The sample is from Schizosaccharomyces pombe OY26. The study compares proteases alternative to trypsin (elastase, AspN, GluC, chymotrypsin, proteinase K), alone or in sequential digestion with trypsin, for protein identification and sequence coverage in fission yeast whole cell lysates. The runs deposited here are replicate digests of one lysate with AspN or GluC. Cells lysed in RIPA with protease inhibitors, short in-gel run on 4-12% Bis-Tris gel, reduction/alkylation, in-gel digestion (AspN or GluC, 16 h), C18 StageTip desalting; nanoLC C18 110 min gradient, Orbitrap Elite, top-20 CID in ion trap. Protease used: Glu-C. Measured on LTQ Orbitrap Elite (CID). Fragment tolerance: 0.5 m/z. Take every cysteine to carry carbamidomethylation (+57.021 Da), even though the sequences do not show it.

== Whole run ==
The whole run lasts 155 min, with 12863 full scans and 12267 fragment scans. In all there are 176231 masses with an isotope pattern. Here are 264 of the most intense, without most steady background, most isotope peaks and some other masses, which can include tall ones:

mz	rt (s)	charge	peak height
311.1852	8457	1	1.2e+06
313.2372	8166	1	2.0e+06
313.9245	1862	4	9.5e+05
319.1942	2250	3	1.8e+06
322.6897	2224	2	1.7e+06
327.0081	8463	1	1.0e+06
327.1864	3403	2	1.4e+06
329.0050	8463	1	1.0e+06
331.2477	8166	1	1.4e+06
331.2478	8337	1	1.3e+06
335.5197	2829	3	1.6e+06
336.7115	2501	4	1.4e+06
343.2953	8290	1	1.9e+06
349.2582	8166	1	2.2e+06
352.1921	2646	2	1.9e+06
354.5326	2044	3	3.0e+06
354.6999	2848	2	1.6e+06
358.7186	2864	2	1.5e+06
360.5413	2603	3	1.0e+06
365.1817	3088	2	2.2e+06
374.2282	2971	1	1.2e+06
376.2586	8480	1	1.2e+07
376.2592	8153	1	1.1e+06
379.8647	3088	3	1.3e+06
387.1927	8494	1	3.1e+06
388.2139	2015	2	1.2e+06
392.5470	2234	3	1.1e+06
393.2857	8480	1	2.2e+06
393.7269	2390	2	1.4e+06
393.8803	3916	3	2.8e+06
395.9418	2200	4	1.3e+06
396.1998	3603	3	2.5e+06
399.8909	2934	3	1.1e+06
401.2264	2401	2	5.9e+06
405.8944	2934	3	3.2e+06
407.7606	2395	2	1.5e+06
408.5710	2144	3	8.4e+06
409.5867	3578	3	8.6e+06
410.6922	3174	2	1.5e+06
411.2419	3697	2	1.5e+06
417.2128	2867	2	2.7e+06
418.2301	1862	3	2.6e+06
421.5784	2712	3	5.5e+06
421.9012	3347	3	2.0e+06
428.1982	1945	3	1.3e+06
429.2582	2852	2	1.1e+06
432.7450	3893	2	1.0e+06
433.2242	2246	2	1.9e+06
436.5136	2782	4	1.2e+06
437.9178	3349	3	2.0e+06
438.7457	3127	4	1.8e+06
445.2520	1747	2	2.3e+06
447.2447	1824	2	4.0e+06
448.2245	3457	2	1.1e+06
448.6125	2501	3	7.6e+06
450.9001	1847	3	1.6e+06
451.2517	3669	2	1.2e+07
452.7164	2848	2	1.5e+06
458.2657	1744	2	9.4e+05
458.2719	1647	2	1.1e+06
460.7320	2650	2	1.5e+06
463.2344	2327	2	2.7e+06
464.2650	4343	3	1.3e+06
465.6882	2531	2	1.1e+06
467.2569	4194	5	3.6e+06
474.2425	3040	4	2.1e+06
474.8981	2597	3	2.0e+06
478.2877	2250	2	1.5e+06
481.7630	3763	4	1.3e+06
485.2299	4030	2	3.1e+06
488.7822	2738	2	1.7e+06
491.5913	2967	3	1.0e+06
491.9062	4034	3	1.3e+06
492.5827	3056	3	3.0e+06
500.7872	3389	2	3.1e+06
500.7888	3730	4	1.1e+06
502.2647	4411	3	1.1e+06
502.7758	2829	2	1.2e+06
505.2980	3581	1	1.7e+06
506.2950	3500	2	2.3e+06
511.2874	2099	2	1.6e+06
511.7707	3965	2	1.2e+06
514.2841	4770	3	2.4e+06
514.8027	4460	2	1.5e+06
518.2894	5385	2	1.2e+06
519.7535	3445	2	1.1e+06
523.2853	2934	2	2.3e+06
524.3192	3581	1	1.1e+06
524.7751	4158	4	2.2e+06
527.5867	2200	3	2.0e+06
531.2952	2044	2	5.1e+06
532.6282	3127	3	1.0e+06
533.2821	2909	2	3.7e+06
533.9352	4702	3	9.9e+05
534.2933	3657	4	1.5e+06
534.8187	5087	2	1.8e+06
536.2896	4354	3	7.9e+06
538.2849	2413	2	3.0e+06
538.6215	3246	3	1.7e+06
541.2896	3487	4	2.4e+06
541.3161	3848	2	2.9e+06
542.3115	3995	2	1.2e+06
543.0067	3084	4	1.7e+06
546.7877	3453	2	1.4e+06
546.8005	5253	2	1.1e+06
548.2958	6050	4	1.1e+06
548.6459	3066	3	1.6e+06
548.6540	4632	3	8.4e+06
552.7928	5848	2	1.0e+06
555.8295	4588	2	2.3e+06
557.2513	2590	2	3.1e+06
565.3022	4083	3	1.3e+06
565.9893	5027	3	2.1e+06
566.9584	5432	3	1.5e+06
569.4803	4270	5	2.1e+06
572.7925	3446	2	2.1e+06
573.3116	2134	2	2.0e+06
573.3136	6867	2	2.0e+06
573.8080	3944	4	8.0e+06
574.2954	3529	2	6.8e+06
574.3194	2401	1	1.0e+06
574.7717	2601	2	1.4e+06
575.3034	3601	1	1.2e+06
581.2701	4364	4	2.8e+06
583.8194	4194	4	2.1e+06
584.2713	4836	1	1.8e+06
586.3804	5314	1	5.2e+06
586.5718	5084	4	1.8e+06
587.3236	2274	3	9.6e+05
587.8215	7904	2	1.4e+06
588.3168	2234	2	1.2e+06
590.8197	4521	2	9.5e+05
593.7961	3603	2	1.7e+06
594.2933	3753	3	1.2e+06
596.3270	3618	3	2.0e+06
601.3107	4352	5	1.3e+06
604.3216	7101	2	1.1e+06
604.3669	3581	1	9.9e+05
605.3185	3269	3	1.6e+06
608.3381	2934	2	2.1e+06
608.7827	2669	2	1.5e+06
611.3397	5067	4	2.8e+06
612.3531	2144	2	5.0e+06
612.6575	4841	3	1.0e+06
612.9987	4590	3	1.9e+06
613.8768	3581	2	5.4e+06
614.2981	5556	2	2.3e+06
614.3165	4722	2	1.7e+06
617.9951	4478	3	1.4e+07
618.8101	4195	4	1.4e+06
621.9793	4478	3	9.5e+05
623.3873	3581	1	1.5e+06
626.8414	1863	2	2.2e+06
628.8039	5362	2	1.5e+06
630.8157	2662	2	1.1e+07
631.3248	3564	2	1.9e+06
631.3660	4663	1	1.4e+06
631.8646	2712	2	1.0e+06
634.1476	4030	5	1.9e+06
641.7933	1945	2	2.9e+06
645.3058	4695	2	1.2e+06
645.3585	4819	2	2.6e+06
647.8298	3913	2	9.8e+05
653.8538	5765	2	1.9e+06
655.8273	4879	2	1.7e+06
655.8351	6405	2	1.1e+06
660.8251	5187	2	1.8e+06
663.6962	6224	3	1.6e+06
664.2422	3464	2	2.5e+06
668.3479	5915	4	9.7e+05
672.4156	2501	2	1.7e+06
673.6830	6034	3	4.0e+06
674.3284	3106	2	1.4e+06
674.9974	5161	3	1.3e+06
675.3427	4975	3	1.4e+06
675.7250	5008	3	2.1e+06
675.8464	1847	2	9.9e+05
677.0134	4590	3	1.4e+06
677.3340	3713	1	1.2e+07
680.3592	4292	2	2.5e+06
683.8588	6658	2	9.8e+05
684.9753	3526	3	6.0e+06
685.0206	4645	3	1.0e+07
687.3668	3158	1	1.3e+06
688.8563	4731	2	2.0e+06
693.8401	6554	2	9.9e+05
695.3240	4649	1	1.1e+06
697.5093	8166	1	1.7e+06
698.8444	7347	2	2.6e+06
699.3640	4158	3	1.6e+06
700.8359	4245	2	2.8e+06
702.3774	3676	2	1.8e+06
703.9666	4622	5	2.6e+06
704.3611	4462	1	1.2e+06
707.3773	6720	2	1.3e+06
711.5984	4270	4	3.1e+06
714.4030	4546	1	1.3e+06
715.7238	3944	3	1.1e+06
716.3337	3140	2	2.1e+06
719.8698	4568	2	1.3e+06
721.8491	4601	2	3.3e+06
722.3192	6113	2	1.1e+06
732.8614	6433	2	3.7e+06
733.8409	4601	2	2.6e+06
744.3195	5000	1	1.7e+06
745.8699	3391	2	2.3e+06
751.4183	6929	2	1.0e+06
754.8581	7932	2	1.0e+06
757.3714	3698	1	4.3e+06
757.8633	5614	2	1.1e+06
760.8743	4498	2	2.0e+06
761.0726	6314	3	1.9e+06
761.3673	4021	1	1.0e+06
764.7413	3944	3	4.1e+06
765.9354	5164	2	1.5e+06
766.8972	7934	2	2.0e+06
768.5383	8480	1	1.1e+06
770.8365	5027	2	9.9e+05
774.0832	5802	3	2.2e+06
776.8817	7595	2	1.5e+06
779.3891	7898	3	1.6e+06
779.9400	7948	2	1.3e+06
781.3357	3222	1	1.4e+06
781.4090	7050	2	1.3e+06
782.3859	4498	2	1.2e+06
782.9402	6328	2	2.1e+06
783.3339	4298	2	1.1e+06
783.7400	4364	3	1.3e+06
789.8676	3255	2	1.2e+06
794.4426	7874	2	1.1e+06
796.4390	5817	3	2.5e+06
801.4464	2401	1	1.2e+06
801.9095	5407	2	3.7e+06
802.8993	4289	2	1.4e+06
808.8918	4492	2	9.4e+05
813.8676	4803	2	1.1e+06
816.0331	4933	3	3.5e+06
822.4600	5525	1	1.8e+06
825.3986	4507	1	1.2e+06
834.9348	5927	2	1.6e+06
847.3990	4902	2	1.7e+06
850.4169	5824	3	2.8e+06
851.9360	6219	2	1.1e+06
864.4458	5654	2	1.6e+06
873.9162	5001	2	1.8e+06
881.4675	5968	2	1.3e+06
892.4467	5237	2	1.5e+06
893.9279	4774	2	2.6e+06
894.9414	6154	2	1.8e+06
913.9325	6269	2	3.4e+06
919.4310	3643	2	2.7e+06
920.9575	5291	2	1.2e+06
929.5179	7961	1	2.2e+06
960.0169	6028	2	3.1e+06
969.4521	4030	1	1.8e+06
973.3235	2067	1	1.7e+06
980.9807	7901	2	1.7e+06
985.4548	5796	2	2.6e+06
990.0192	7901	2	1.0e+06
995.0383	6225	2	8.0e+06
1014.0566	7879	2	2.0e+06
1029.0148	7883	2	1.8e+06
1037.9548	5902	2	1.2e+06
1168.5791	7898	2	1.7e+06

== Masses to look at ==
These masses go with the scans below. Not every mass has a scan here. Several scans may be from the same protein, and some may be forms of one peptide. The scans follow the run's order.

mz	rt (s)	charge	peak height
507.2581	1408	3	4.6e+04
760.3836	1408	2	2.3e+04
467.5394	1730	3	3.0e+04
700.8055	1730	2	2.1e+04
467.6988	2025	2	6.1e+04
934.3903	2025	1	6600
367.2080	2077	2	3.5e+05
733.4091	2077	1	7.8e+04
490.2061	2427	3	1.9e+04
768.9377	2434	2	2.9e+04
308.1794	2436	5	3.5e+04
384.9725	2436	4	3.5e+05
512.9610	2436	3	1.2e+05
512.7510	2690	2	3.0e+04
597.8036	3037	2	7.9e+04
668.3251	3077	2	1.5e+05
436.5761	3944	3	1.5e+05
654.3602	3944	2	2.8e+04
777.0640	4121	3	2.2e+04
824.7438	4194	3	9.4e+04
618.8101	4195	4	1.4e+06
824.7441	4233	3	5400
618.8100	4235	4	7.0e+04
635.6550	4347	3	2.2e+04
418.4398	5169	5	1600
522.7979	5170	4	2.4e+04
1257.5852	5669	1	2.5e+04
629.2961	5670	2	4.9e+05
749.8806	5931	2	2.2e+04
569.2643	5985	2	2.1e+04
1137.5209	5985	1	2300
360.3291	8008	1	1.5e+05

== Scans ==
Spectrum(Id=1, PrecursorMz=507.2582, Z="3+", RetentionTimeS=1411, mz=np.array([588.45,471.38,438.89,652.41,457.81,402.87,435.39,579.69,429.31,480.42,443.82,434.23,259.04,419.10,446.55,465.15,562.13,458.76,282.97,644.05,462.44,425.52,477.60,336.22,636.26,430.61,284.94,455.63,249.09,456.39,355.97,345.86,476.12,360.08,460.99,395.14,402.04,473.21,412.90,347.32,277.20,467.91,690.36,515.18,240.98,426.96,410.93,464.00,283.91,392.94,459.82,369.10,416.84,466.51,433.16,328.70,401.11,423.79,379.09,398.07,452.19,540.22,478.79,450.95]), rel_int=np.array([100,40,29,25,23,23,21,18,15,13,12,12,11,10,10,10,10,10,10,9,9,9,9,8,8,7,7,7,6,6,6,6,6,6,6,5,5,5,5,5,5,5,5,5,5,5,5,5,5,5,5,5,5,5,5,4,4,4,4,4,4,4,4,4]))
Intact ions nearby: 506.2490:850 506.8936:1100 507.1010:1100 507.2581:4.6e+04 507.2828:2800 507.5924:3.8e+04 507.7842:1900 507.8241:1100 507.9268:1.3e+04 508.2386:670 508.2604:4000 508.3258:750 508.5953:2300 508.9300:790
Peptide call: SEKPSDGEKKGKTE
Assignment confidence: 99%
Protein: Uncharacterized protein C11C11.06c (SPBC11C11.06c, Q10195)
Fragment matches: 249.09 [y2], 434.23 [y4], 562.13 [y5], 690.36 [y6], 438.89 [y8²⁺], 588.45 [y11²⁺], 652.41 [y12²⁺], 435.39 [y12³⁺], 644.05 [b6]

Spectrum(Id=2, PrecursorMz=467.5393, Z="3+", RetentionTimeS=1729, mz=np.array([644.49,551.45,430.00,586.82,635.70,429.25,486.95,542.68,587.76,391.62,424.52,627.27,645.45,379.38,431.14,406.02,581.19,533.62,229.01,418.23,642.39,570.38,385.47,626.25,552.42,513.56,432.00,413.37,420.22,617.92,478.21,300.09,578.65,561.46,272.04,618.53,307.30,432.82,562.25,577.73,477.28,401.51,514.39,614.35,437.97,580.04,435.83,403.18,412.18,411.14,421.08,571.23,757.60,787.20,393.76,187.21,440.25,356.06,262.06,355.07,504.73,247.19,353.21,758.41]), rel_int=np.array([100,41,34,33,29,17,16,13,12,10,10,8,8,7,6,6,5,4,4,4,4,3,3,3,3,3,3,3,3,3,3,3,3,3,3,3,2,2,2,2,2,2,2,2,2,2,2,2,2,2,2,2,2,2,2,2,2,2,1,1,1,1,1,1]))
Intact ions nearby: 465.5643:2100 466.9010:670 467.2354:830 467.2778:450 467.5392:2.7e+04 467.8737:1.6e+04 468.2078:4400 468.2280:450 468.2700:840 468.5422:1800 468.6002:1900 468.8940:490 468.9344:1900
Peptide call: (+42.01)-ADAEDSRHSKNE
Assignment confidence: 99%
Protein: Eukaryotic translation initiation factor 4E-2 (tif452, O74743)
Fragment matches: 477.28 [y4], 614.35 [y5], 486.95 [y8²⁺], 551.45 [y9²⁺], 586.82 [y10²⁺], 391.62 [y10³⁺], 644.49 [y11²⁺], 229.01 [b2], 300.09 [b3], 570.38 [b10²⁺], 627.27 [b11²⁺], 272.04 [a3], 429.25 [b4 or y7²⁺], 542.68 [y9-H2O²⁺ or y9-NH3²⁺], 635.70 [y11-H2O²⁺ or y11-NH3²⁺]

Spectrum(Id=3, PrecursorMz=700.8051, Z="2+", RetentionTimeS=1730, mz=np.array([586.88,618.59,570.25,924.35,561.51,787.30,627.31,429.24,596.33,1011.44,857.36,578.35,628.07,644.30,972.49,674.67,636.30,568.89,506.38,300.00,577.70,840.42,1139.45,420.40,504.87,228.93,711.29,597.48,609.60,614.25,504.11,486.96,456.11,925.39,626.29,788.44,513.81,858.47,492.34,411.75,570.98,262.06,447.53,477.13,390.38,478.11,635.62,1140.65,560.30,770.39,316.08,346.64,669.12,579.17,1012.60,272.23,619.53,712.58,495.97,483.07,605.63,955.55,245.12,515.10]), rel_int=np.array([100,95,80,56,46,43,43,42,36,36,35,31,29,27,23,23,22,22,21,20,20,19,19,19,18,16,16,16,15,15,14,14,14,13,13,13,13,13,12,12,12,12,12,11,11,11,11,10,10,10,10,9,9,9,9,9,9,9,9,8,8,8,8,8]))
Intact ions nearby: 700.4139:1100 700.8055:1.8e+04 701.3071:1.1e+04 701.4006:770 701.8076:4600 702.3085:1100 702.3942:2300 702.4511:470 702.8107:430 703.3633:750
Same neutral mass as scan 2, in a different charge state and at about the same time. The peaks in common include scan 2's b2, b3, b10²⁺, b11²⁺, y4, y5, y10²⁺ and y11²⁺.
Peptide call: (+42.01)-ADAEDSRHSKNE
Assignment confidence: 99%
Protein: Eukaryotic translation initiation factor 4E-2 (tif452, O74743)
Fragment matches: 262.06 [y2], 477.13 [y4], 614.25 [y5], 770.39 [y6], 857.36 [y7], 972.49 [y8], 586.88 [y10²⁺], 644.30 [y11²⁺], 228.93 [b2], 300.00 [b3], 787.30 [b7], 924.35 [b8], 1011.44 [b9], 1139.45 [b10], 570.25 [b10²⁺], 627.31 [b11²⁺], 245.12 [y2-NH3], 840.42 [y7-NH3], 429.24 [y7²⁺ or b4], 788.44 [b7+i], 858.47 [y7+i], 925.39 [b8+i], 1012.60 [b9+i], 1140.65 [b10+i]

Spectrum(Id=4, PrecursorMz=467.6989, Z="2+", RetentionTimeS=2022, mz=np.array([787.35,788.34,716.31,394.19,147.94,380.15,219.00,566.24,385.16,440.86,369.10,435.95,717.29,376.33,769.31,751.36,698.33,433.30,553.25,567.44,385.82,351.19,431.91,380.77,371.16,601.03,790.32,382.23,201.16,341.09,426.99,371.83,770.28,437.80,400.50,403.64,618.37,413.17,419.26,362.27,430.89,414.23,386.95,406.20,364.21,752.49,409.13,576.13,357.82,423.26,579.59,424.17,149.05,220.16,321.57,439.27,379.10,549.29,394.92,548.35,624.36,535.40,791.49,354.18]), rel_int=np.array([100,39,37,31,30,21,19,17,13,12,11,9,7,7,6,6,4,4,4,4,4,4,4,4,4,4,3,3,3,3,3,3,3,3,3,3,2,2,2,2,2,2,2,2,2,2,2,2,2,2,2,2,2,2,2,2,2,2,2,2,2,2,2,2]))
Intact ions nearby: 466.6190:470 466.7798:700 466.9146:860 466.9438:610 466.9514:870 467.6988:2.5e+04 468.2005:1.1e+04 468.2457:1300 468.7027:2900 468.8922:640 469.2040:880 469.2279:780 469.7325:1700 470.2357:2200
Peptide call: GSSHPSYAE
Assignment confidence: 99%
Protein: Uncharacterized protein C11C11.06c (SPBC11C11.06c, Q10195)
Fragment matches: 147.94 [y1], 219.00 [y2], 382.23 [y3], 566.24 [y5], 790.32 [y7], 369.10 [b4], 553.25 [b6], 716.31 [b7], 787.35 [b8], 394.19 [b8²⁺], 201.16 [y2-H2O], 364.21 [y3-H2O], 351.19 [b4-H2O], 698.33 [b7-H2O], 769.31 [b8-H2O], 385.16 [b8-H2O²⁺], 567.44 [y5+i], 717.29 [b7+i], 770.28 [b8-H2O+i], 788.34 [b8+i], 791.49 [y7+i]

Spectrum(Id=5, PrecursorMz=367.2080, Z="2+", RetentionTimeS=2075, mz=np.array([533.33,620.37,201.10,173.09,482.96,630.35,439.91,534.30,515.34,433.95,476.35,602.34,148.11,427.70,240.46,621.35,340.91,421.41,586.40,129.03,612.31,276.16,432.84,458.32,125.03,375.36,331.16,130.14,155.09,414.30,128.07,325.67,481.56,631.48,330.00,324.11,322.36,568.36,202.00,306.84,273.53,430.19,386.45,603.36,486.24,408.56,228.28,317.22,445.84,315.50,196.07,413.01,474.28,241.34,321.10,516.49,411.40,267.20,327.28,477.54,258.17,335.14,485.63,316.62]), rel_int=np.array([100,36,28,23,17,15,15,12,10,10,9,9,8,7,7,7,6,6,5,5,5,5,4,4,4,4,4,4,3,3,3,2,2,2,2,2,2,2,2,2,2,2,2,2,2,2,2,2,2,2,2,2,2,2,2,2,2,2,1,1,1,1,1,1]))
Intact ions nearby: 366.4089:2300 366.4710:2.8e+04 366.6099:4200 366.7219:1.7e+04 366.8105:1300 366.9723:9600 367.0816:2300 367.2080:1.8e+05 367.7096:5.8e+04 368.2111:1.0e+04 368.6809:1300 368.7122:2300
Peptide call: LSGTVKE
Assignment confidence: 98%
Protein: Large ribosomal subunit protein uL11A (rpl1201, P0CT83)
Fragment matches: 148.11 [y1], 276.16 [y2], 375.36 [y3], 476.35 [y4], 533.33 [y5], 620.37 [y6], 201.10 [b2], 586.40 [b6], 515.34 [y5-H2O], 602.34 [y6-H2O], 568.36 [b6-H2O], 173.09 [a2], 477.54 [y4+i], 516.49 [y5-H2O+i], 534.30 [y5+i], 621.35 [y6+i]

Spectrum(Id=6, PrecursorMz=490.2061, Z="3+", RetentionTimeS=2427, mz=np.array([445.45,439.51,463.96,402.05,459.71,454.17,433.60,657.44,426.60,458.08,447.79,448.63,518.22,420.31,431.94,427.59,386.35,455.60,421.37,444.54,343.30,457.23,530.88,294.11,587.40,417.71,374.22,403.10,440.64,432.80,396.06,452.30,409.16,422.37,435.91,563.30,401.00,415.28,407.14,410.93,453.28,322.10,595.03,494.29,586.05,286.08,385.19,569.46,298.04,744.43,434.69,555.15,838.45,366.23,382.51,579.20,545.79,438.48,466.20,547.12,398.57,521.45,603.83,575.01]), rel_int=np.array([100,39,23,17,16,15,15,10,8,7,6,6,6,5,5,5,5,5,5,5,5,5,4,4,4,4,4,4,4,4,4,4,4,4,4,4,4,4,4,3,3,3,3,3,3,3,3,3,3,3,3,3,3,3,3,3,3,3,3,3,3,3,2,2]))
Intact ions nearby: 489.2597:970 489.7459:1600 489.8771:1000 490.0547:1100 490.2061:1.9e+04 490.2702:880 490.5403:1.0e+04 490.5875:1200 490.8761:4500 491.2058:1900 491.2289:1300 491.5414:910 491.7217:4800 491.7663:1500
Peptide call: unidentified

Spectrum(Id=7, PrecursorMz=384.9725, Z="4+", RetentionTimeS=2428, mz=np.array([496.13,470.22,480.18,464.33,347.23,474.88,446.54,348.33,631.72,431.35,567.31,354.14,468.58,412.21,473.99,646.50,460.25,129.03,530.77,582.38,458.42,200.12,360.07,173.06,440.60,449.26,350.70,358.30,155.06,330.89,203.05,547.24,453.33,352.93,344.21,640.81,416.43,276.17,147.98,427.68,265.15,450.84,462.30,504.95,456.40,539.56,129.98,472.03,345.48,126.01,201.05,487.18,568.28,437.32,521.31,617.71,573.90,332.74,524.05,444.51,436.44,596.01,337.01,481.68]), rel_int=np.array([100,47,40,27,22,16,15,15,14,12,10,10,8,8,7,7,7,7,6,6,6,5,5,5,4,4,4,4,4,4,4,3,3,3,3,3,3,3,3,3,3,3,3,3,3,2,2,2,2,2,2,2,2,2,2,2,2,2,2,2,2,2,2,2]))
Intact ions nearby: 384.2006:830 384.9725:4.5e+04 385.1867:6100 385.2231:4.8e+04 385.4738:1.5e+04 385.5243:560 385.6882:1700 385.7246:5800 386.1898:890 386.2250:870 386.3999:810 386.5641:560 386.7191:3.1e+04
Peptide call: VARTMRFKSLAKE
Assignment confidence: 99%
Protein: Large ribosomal subunit protein uL11A (rpl1201, P0CT83)
Fragment matches: 147.98 [y1], 276.17 [y2], 347.23 [y3], 460.25 [y4], 547.24 [y5], 480.18 [y12³⁺], 496.13 [b8²⁺], 631.72 [b11²⁺], 464.33 [b12³⁺]

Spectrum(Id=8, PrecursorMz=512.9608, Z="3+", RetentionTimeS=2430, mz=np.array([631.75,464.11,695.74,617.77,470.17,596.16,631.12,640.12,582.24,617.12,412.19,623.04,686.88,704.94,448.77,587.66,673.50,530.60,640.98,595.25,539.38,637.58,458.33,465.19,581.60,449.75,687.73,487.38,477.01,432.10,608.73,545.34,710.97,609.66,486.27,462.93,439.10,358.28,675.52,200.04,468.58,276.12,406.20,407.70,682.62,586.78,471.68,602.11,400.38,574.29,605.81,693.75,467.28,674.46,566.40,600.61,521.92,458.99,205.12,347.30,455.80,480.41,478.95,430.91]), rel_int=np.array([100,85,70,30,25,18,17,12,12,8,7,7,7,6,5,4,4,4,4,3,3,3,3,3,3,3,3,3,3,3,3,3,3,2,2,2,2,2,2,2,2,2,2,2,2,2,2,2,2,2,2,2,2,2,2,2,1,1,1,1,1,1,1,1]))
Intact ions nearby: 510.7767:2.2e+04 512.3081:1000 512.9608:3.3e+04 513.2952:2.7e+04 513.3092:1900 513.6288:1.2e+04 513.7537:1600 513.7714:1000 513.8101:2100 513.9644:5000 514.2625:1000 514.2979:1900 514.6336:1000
Peptide call: VARTMRFKSLAKE
Assignment confidence: 99%
Protein: Large ribosomal subunit protein uL11A (rpl1201, P0CT83)
Fragment matches: 358.28 [b6²⁺], 539.38 [b9²⁺], 596.16 [b10²⁺], 631.75 [b11²⁺], 695.74 [b12²⁺], 464.11 [b12³⁺]

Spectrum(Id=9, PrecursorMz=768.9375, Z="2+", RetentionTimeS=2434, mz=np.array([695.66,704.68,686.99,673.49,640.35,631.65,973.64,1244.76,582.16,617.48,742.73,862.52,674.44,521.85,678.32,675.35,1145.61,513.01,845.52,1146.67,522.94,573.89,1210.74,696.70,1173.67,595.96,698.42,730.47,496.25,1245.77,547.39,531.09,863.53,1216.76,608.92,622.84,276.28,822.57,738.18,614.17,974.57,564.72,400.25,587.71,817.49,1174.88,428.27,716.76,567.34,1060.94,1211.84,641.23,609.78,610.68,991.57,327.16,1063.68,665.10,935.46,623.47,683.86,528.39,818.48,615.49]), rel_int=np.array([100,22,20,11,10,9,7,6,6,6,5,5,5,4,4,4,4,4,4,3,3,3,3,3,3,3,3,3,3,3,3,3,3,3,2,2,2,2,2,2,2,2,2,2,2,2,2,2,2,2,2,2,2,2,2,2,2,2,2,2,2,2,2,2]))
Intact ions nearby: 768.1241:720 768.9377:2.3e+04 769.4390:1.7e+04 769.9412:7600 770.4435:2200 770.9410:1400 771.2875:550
The same neutral mass as scan 7, in a different charge state and at about the same time. Recurring here: that scan's b11²⁺, y2 and y5.
Peptide call: VARTMRFKSLAKE
Assignment confidence: 99%
Protein: Large ribosomal subunit protein uL11A (rpl1201, P0CT83)
Fragment matches: 276.28 [y2], 547.39 [y5], 822.57 [y7], 1210.74 [y10], 428.27 [b4], 862.52 [b7], 631.65 [b11²⁺], 695.66 [b12²⁺], 698.42 [b6-NH3], 845.52 [b7-NH3], 973.64 [b8-NH3], 1173.67 [b10-NH3], 1244.76 [b11-NH3], 400.25 [a4], 863.53 [b7+i], 974.57 [b8-NH3+i], 1211.84 [y10+i], 1245.77 [b11-NH3+i]

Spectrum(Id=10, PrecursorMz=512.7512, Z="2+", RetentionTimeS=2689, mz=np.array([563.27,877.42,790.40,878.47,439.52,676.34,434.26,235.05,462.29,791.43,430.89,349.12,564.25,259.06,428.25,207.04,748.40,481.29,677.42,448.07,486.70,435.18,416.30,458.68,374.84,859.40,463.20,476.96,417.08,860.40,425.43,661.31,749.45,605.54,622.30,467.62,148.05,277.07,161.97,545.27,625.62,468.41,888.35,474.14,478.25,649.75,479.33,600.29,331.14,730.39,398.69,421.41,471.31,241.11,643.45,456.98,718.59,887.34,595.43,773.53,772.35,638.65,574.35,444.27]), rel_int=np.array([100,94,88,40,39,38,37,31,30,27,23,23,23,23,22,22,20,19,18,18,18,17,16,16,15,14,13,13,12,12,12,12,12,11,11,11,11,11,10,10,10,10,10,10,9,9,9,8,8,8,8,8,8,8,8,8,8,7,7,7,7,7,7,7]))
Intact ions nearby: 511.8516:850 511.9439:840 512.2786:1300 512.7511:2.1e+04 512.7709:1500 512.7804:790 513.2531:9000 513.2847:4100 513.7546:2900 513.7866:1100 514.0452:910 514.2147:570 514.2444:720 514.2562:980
Peptide call: FSNIKSAEE
Assignment confidence: 95%
Protein: SWI/SNF and RSC complexes subunit ssr4 (ssr4, Q9P7Y0)
Fragment matches: 148.05 [y1], 277.07 [y2], 435.18 [y4], 563.27 [y5], 676.34 [y6], 790.40 [y7], 877.42 [y8], 235.05 [b2], 349.12 [b3], 462.29 [b4], 748.40 [b7], 259.06 [y2-H2O], 545.27 [y5-H2O], 772.35 [y7-H2O], 331.14 [b3-H2O], 444.27 [b4-H2O], 730.39 [b7-H2O], 207.04 [a2], 439.52 [y8²⁺ or b8²⁺], 859.40 [b8-H2O or y8-H2O], 463.20 [b4+i], 564.25 [y5+i], 749.45 [b7+i], 791.43 [y7+i], 878.47 [y8+i]

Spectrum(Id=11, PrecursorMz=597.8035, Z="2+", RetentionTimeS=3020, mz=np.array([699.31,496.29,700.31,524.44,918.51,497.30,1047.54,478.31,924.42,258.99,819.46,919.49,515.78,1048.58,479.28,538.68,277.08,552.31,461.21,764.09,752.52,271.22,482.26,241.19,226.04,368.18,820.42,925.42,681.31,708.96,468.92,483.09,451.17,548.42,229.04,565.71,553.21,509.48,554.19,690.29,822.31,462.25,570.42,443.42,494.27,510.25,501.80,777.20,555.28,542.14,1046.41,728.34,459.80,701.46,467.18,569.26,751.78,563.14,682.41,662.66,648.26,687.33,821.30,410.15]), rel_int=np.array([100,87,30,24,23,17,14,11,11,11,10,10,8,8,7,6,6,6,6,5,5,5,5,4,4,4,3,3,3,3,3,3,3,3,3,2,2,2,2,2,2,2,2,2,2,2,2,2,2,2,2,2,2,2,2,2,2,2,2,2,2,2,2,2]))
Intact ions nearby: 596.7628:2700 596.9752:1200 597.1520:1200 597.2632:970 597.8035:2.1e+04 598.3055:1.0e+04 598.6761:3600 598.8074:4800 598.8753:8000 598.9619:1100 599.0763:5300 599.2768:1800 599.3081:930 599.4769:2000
Peptide call: KAAPQPPEVEE
Assignment confidence: 99%
Protein: Uncharacterized protein C11C11.06c (SPBC11C11.06c, Q10195)
Fragment matches: 277.08 [y2], 699.31 [y6], 924.42 [y8], 271.22 [b3], 368.18 [b4], 496.29 [b5], 690.29 [b7], 819.46 [b8], 918.51 [b9], 1047.54 [b10], 524.44 [b10²⁺], 681.31 [y6-H2O], 478.31 [b5-H2O], 497.30 [b5+i], 700.31 [y6+i], 820.42 [b8+i], 919.49 [b9+i], 925.42 [y8+i]

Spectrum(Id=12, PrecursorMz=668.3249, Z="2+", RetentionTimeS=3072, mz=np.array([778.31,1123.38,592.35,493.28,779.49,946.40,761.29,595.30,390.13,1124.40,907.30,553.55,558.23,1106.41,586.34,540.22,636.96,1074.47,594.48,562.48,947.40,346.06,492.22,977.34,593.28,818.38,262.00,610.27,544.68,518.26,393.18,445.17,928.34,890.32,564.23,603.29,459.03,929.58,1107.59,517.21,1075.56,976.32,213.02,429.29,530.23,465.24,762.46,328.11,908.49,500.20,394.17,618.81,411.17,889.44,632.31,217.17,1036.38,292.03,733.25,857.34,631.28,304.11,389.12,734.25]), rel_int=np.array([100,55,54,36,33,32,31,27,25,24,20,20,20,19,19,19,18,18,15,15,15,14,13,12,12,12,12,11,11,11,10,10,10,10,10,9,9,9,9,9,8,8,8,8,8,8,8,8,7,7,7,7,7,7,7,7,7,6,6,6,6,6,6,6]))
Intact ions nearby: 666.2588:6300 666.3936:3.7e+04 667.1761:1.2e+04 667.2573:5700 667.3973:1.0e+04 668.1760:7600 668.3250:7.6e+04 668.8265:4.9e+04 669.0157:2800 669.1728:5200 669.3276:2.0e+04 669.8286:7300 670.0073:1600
Peptide call: VLSEEPYQKNE
Assignment confidence: 99%
Protein: Uncharacterized protein C11C11.06c (SPBC11C11.06c, Q10195)
Fragment matches: 262.00 [y2], 390.13 [y3], 518.26 [y4], 778.31 [y6], 907.30 [y7], 1036.38 [y8], 1123.38 [y9], 562.48 [y9²⁺], 618.81 [y10²⁺], 213.02 [b2], 429.29 [b4], 558.23 [b5], 818.38 [b7], 946.40 [b8], 1074.47 [b9], 500.20 [y4-H2O], 761.29 [y6-NH3], 889.44 [y7-H2O], 890.32 [y7-NH3], 1106.41 [y9-NH3], 411.17 [b4-H2O], 540.22 [b5-H2O], 928.34 [b8-H2O], 530.23 [a5], 762.46 [y6-NH3+i], 779.49 [y6+i], 908.49 [y7+i], 947.40 [b8+i], 1075.56 [b9+i], 1107.59 [y9-NH3+i], 1124.40 [y9+i]

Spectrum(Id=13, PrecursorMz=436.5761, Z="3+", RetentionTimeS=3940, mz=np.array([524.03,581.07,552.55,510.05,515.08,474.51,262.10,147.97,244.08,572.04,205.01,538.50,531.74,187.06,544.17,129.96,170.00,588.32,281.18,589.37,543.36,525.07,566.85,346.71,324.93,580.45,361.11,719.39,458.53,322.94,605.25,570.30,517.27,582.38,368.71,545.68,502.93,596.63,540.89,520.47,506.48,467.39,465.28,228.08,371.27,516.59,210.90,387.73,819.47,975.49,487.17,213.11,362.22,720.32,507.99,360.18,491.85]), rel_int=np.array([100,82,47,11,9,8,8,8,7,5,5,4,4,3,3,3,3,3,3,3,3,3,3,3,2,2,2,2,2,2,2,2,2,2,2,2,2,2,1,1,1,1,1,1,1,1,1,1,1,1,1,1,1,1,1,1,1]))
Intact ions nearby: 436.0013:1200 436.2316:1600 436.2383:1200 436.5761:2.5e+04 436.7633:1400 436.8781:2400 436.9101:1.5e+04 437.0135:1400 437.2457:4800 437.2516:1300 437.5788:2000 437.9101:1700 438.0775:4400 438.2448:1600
Peptide call: VKTIFMRAVGGE
Assignment confidence: 99%
Protein: Large ribosomal subunit protein uL11A (rpl1201, P0CT83)
Fragment matches: 147.97 [y1], 205.01 [y2], 262.10 [y3], 361.11 [y4], 588.32 [y6], 719.39 [y7], 589.37 [b5], 474.51 [b8²⁺], 524.03 [b9²⁺], 552.55 [b10²⁺], 581.07 [b11²⁺], 129.96 [y1-H2O], 187.06 [y2-H2O], 244.08 [y3-H2O], 531.74 [y10-H2O²⁺], 515.08 [b9-H2O²⁺], 543.36 [b10-H2O²⁺]

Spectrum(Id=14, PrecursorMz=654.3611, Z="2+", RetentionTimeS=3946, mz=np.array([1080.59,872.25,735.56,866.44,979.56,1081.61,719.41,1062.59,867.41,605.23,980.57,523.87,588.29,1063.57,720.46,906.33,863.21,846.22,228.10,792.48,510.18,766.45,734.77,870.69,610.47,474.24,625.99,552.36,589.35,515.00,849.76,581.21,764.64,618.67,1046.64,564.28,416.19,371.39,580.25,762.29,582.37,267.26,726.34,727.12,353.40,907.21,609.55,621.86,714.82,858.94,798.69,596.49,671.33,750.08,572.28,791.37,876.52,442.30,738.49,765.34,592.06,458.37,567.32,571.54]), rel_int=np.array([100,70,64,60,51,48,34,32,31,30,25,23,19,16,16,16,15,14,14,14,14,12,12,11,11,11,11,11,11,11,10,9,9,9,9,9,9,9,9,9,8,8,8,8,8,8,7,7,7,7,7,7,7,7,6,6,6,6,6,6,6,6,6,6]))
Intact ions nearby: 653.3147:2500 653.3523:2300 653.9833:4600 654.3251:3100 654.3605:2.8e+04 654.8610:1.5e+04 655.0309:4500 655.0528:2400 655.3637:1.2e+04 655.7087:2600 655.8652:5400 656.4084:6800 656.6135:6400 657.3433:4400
The same neutral mass as scan 13, in a different charge state and at about the same time. The peaks in common include scan 13's b9²⁺, b10²⁺, y6 and y7.
Peptide call: VKTIFMRAVGGE
Assignment confidence: 99%
Protein: Large ribosomal subunit protein uL11A (rpl1201, P0CT83)
Fragment matches: 588.29 [y6], 719.41 [y7], 866.44 [y8], 979.56 [y9], 1080.59 [y10], 605.23 [y11²⁺], 228.10 [b2], 442.30 [b4], 720.46 [b6], 876.52 [b7], 1046.64 [b9], 523.87 [b9²⁺], 552.36 [b10²⁺], 571.54 [b5-H2O], 867.41 [y8+i], 980.57 [y9+i], 1081.61 [y10+i]

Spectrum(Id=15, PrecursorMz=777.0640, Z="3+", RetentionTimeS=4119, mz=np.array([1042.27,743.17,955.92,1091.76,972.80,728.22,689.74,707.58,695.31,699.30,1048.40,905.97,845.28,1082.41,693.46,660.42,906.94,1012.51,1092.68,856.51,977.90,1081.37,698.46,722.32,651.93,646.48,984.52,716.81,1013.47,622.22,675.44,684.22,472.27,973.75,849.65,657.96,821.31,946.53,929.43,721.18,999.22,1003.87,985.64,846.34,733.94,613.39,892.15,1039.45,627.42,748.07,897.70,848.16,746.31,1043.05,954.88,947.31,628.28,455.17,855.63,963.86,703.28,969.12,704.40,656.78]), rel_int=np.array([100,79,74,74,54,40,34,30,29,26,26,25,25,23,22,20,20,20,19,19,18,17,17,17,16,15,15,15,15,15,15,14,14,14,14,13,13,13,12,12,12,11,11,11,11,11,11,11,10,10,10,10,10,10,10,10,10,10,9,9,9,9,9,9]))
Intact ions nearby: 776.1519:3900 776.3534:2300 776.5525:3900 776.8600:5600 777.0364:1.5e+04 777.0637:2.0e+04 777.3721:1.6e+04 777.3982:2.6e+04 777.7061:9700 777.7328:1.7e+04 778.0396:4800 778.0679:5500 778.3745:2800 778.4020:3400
Peptide call: (+42.01)-SQKSQFAYRSSKSIGLVNASE
Assignment confidence: 99%
Protein: Eukaryotic translation initiation factor 2A (SPBC4B4.04, O74965)
Fragment matches: 972.80 [y18²⁺], 613.39 [b10²⁺], 656.78 [b11²⁺], 721.18 [b12²⁺], 849.65 [b15²⁺], 905.97 [b16²⁺], 955.92 [b17²⁺], 1012.51 [b18²⁺], 1048.40 [b19²⁺], 1091.76 [b20²⁺], 728.22 [b20³⁺]

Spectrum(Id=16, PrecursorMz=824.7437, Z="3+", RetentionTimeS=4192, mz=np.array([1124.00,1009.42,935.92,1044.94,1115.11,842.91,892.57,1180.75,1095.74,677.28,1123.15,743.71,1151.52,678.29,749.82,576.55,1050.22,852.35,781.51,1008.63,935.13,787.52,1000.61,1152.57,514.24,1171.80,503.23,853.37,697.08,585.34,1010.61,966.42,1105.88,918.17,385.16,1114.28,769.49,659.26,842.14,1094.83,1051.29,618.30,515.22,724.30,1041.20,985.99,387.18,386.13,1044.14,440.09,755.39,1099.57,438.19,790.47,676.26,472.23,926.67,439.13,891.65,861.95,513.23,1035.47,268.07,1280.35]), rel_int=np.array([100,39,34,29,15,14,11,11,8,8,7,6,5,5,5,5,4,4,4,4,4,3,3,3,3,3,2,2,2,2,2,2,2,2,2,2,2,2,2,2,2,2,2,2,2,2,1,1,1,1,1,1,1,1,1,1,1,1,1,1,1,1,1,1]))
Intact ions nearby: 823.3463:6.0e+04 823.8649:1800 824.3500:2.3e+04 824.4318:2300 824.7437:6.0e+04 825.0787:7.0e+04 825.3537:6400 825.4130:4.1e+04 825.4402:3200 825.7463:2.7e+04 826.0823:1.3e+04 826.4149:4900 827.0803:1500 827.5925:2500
Peptide call: ILGTAFSVGCTVDGKNPHDVQKE
Assignment confidence: 90%
Protein: Large ribosomal subunit protein uL11A (rpl1201, P0CT83)
Fragment matches: 503.23 [y4], 852.35 [y7], 966.42 [y8], 1151.52 [y10], 576.55 [y10²⁺], 935.92 [y17²⁺], 1009.42 [y18²⁺], 1044.94 [y19²⁺], 1124.00 [y21²⁺], 585.34 [b6-H2O], 853.37 [y7+i], 1152.57 [y10+i]

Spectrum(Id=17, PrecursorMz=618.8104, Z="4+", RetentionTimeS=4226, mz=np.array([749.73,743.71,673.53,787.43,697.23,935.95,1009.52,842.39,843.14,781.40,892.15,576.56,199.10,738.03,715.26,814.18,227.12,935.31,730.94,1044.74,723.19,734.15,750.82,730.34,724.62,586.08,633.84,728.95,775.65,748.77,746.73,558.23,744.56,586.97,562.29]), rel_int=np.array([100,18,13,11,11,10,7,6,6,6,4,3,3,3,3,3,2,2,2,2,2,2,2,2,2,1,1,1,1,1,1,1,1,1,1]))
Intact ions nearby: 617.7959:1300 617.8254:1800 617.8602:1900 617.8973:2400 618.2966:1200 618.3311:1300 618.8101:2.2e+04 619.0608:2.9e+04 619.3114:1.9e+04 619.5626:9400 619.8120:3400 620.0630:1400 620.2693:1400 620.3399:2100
Peptide call: ILGTAFSVGCTVDGKNPHDVQKE
Assignment confidence: 99%
Protein: Large ribosomal subunit protein uL11A (rpl1201, P0CT83)
Fragment matches: 576.56 [y10²⁺], 814.18 [y14²⁺], 842.39 [y15²⁺], 892.15 [y16²⁺], 935.31 [y17²⁺], 749.73 [y21³⁺], 787.43 [y22³⁺], 227.12 [b2], 199.10 [a2], 743.71 [y21-H2O³⁺ or y21-NH3³⁺]

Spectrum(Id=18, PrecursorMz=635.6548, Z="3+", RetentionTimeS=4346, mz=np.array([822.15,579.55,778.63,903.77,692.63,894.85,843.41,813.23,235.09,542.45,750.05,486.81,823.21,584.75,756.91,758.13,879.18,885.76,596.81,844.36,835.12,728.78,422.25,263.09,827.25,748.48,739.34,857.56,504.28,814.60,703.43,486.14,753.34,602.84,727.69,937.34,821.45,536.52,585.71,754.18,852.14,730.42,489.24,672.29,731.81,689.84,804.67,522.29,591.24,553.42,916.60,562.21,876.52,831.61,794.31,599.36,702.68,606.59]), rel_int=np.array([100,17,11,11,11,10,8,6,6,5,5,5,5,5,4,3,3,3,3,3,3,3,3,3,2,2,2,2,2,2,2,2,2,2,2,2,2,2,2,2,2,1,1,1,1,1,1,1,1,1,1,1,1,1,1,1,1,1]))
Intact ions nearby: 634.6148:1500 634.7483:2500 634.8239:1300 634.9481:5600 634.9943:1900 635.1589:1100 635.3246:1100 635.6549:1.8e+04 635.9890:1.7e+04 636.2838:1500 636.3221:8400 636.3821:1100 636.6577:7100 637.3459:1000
Peptide call: VYSGDLIWKPQGRQEE
Assignment confidence: 99%
Protein: DNA-directed RNA polymerases I and III subunit RPAC1 (rpc40, O94616)
Fragment matches: 843.41 [y7], 422.25 [y7²⁺], 579.55 [y9²⁺], 692.63 [y11²⁺], 750.05 [y12²⁺], 778.63 [y13²⁺], 822.15 [y14²⁺], 903.77 [y15²⁺], 263.09 [b2], 748.48 [b7], 235.09 [a2], 894.85 [y15-H2O²⁺ or y15-NH3²⁺], 844.36 [y7+i]

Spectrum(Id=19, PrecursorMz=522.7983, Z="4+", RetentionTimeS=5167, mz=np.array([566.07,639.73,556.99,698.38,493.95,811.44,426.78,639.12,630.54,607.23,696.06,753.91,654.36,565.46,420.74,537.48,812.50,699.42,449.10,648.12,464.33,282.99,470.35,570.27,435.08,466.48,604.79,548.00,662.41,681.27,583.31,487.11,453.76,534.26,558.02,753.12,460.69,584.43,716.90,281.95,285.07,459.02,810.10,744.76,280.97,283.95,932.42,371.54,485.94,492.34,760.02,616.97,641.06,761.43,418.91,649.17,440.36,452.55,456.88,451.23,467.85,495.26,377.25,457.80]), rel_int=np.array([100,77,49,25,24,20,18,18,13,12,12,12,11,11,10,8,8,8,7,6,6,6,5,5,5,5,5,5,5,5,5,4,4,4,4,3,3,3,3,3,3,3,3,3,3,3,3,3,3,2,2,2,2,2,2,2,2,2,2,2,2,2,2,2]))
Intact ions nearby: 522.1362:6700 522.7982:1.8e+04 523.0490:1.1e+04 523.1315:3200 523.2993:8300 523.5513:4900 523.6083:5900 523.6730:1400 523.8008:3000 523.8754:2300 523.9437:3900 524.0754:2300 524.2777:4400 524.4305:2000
Peptide call: KLDLLDLFGSPKVKTERE
Assignment confidence: 99%
Protein: Eukaryotic translation initiation factor 4E-2 (tif452, O74743)
Fragment matches: 534.26 [y4], 662.41 [y5], 761.43 [y6], 493.95 [y8²⁺], 537.48 [y9²⁺], 566.07 [y10²⁺], 639.73 [y11²⁺], 426.78 [y11³⁺], 696.06 [y12²⁺], 810.10 [y14²⁺], 654.36 [y17³⁺], 470.35 [b4], 583.31 [b5], 698.38 [b6], 811.44 [b7], 556.99 [y10-H2O²⁺], 630.54 [y11-H2O²⁺], 699.42 [b6+i], 812.50 [b7+i]

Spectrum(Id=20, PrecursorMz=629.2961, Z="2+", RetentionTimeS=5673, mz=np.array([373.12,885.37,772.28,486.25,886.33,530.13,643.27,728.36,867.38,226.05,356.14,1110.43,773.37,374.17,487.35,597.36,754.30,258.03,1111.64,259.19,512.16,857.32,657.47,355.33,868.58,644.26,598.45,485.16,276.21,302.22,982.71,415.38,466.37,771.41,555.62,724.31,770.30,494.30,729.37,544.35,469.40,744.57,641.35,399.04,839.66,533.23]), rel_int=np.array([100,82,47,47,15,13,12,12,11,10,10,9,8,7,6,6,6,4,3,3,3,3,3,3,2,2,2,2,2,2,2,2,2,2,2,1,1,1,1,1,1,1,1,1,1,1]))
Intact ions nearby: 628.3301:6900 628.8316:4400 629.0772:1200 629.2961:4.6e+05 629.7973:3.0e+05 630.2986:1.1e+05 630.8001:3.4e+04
Peptide call: IDN(+0.98)GEIEIPQE
Assignment confidence: 90%
Protein: Large ribosomal subunit protein uL11A (rpl1201, P0CT83)
Fragment matches: 373.12 [y3], 486.25 [y4], 728.36 [y6], 530.13 [b5], 643.27 [b6], 772.28 [b7], 885.37 [b8], 1110.43 [b10], 258.03 [y2-H2O], 356.14 [y3-NH3], 597.36 [y5-H2O], 512.16 [b5-H2O], 754.30 [b7-H2O], 867.38 [b8-H2O], 374.17 [y3+i], 487.35 [y4+i], 598.45 [y5-H2O+i], 644.26 [b6+i], 729.37 [y6+i], 773.37 [b7+i], 886.33 [b8+i]

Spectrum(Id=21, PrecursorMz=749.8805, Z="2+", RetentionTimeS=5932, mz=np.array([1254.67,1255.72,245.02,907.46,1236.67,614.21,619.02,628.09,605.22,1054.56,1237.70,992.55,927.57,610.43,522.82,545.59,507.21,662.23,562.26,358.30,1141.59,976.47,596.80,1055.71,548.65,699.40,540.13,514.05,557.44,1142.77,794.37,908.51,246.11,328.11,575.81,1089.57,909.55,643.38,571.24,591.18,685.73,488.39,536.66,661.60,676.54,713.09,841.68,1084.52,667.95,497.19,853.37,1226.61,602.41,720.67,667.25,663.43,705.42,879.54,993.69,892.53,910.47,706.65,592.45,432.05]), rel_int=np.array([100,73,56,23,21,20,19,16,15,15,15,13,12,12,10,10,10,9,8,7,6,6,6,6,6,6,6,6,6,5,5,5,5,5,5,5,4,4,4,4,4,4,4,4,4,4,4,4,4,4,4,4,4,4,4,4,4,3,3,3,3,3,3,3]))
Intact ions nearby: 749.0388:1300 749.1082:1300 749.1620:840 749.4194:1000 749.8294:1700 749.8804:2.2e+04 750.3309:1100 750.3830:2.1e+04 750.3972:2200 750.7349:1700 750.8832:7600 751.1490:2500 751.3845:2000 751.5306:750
Peptide call: (+42.01)-GDISKHNIFSLPE
Assignment confidence: 99%
Protein: tRNA endonuclease vms1 (vms1, O74977)
Fragment matches: 245.02 [y2], 358.30 [y3], 592.45 [y5], 705.42 [y6], 1084.52 [y9], 328.11 [b3], 794.37 [b7], 907.46 [b8], 1054.56 [b9], 1141.59 [b10], 1254.67 [b11], 628.09 [b11²⁺], 662.23 [b6-H2O], 562.26 [b10-H2O²⁺], 1236.67 [b11-H2O], 619.02 [b11-H2O²⁺], 879.54 [a8], 908.51 [b8+i], 1055.71 [b9+i], 1142.77 [b10+i], 1237.70 [b11-H2O+i], 1255.72 [b11+i]

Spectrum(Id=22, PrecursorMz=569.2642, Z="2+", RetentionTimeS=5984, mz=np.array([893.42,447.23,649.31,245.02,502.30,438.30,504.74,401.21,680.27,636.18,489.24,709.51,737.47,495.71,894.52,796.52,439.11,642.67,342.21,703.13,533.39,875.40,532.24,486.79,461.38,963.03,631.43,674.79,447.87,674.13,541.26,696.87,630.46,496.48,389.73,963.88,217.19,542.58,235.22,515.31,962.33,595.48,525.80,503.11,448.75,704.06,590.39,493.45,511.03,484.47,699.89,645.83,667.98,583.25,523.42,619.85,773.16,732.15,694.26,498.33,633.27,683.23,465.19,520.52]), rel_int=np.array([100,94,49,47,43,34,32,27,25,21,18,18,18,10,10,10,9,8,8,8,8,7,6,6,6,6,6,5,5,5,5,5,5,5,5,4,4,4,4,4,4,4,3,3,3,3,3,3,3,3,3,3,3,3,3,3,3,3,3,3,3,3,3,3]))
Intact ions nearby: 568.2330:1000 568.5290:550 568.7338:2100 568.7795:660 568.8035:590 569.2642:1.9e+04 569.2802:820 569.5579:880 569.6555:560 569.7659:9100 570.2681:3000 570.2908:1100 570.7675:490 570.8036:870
Peptide call: (+42.01)-SDPFFTRPE
Assignment confidence: 99%
Protein: Uncharacterized WD repeat-containing protein C2E1P5.05 (SPAC2E1P5.05, Q9P7C0)
Fragment matches: 401.21 [y3], 502.30 [y4], 649.31 [y5], 796.52 [y6], 893.42 [y7], 504.74 [y8²⁺], 342.21 [b3], 489.24 [b4], 636.18 [b5], 737.47 [b6], 217.19 [a2], 245.02 [y2 or b2], 438.30 [y7-H2O²⁺ or b7-H2O²⁺], 447.23 [y7²⁺ or b7²⁺], 495.71 [b8²⁺ or y8-H2O²⁺], 503.11 [y4+i], 894.52 [y7+i]

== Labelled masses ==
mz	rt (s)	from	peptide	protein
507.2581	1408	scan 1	SEKPSDGEKKGKTE	SPBC11C11.06c
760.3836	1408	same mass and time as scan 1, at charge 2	SEKPSDGEKKGKTE	SPBC11C11.06c
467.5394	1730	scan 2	(+42.01)-ADAEDSRHSKNE	tif452
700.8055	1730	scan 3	(+42.01)-ADAEDSRHSKNE	tif452
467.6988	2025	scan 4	GSSHPSYAE	SPBC11C11.06c
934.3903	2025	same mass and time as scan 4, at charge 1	GSSHPSYAE	SPBC11C11.06c
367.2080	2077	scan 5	LSGTVKE	rpl1201
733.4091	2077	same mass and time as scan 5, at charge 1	LSGTVKE	rpl1201
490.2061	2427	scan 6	unknown	-
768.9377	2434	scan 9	VARTMRFKSLAKE	rpl1201
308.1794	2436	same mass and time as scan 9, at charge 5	VARTMRFKSLAKE	rpl1201
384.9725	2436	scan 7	VARTMRFKSLAKE	rpl1201
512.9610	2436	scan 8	VARTMRFKSLAKE	rpl1201
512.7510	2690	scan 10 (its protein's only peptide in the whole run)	FSNIKSAEE	ssr4 (rests on one peptide)
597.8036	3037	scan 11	KAAPQPPEVEE	SPBC11C11.06c
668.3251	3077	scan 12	VLSEEPYQKNE	SPBC11C11.06c
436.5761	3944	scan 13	VKTIFMRAVGGE	rpl1201
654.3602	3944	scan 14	VKTIFMRAVGGE	rpl1201
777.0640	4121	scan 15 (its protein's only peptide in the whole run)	(+42.01)-SQKSQFAYRSSKSIGLVNASE	SPBC4B4.04 (rests on one peptide)
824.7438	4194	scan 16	ILGTAFSVGCTVDGKNPHDVQKE	rpl1201
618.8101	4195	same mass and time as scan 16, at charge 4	ILGTAFSVGCTVDGKNPHDVQKE	rpl1201
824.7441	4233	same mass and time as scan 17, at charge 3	ILGTAFSVGCTVDGKNPHDVQKE	rpl1201
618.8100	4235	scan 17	ILGTAFSVGCTVDGKNPHDVQKE	rpl1201
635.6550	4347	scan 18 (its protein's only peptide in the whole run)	VYSGDLIWKPQGRQEE	rpc40 (rests on one peptide)
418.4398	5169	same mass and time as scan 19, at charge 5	KLDLLDLFGSPKVKTERE	tif452
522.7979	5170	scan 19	KLDLLDLFGSPKVKTERE	tif452
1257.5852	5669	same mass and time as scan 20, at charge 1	IDN(+0.98)GEIEIPQE	rpl1201
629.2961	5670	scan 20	IDN(+0.98)GEIEIPQE	rpl1201
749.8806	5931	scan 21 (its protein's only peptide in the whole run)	(+42.01)-GDISKHNIFSLPE	vms1 (rests on one peptide)
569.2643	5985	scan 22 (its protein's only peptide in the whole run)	(+42.01)-SDPFFTRPE	SPAC2E1P5.05 (rests on one peptide)
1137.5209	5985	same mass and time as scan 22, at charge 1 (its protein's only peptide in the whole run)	(+42.01)-SDPFFTRPE	SPAC2E1P5.05 (rests on one peptide)
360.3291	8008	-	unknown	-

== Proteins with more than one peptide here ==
- Scans 1, 4, 11 and 12: 4 peptides of Uncharacterized protein C11C11.06c (SPBC11C11.06c, Q10195). These scans cover residues 6-14, 28-49 and 74-87 of its 178 residues.
- Scans 2, 3 and 19: 2 peptides of Eukaryotic translation initiation factor 4E-2 (tif452, O74743). These scans cover residues 2-13 and 24-41 of its 243 residues.
- Scans 5, 7, 8, 9, 13, 14, 16, 17 and 20: 5 peptides of Large ribosomal subunit protein uL11A (rpl1201, P0CT83). These scans cover residues 10-21 and 112-165 of its 165 residues.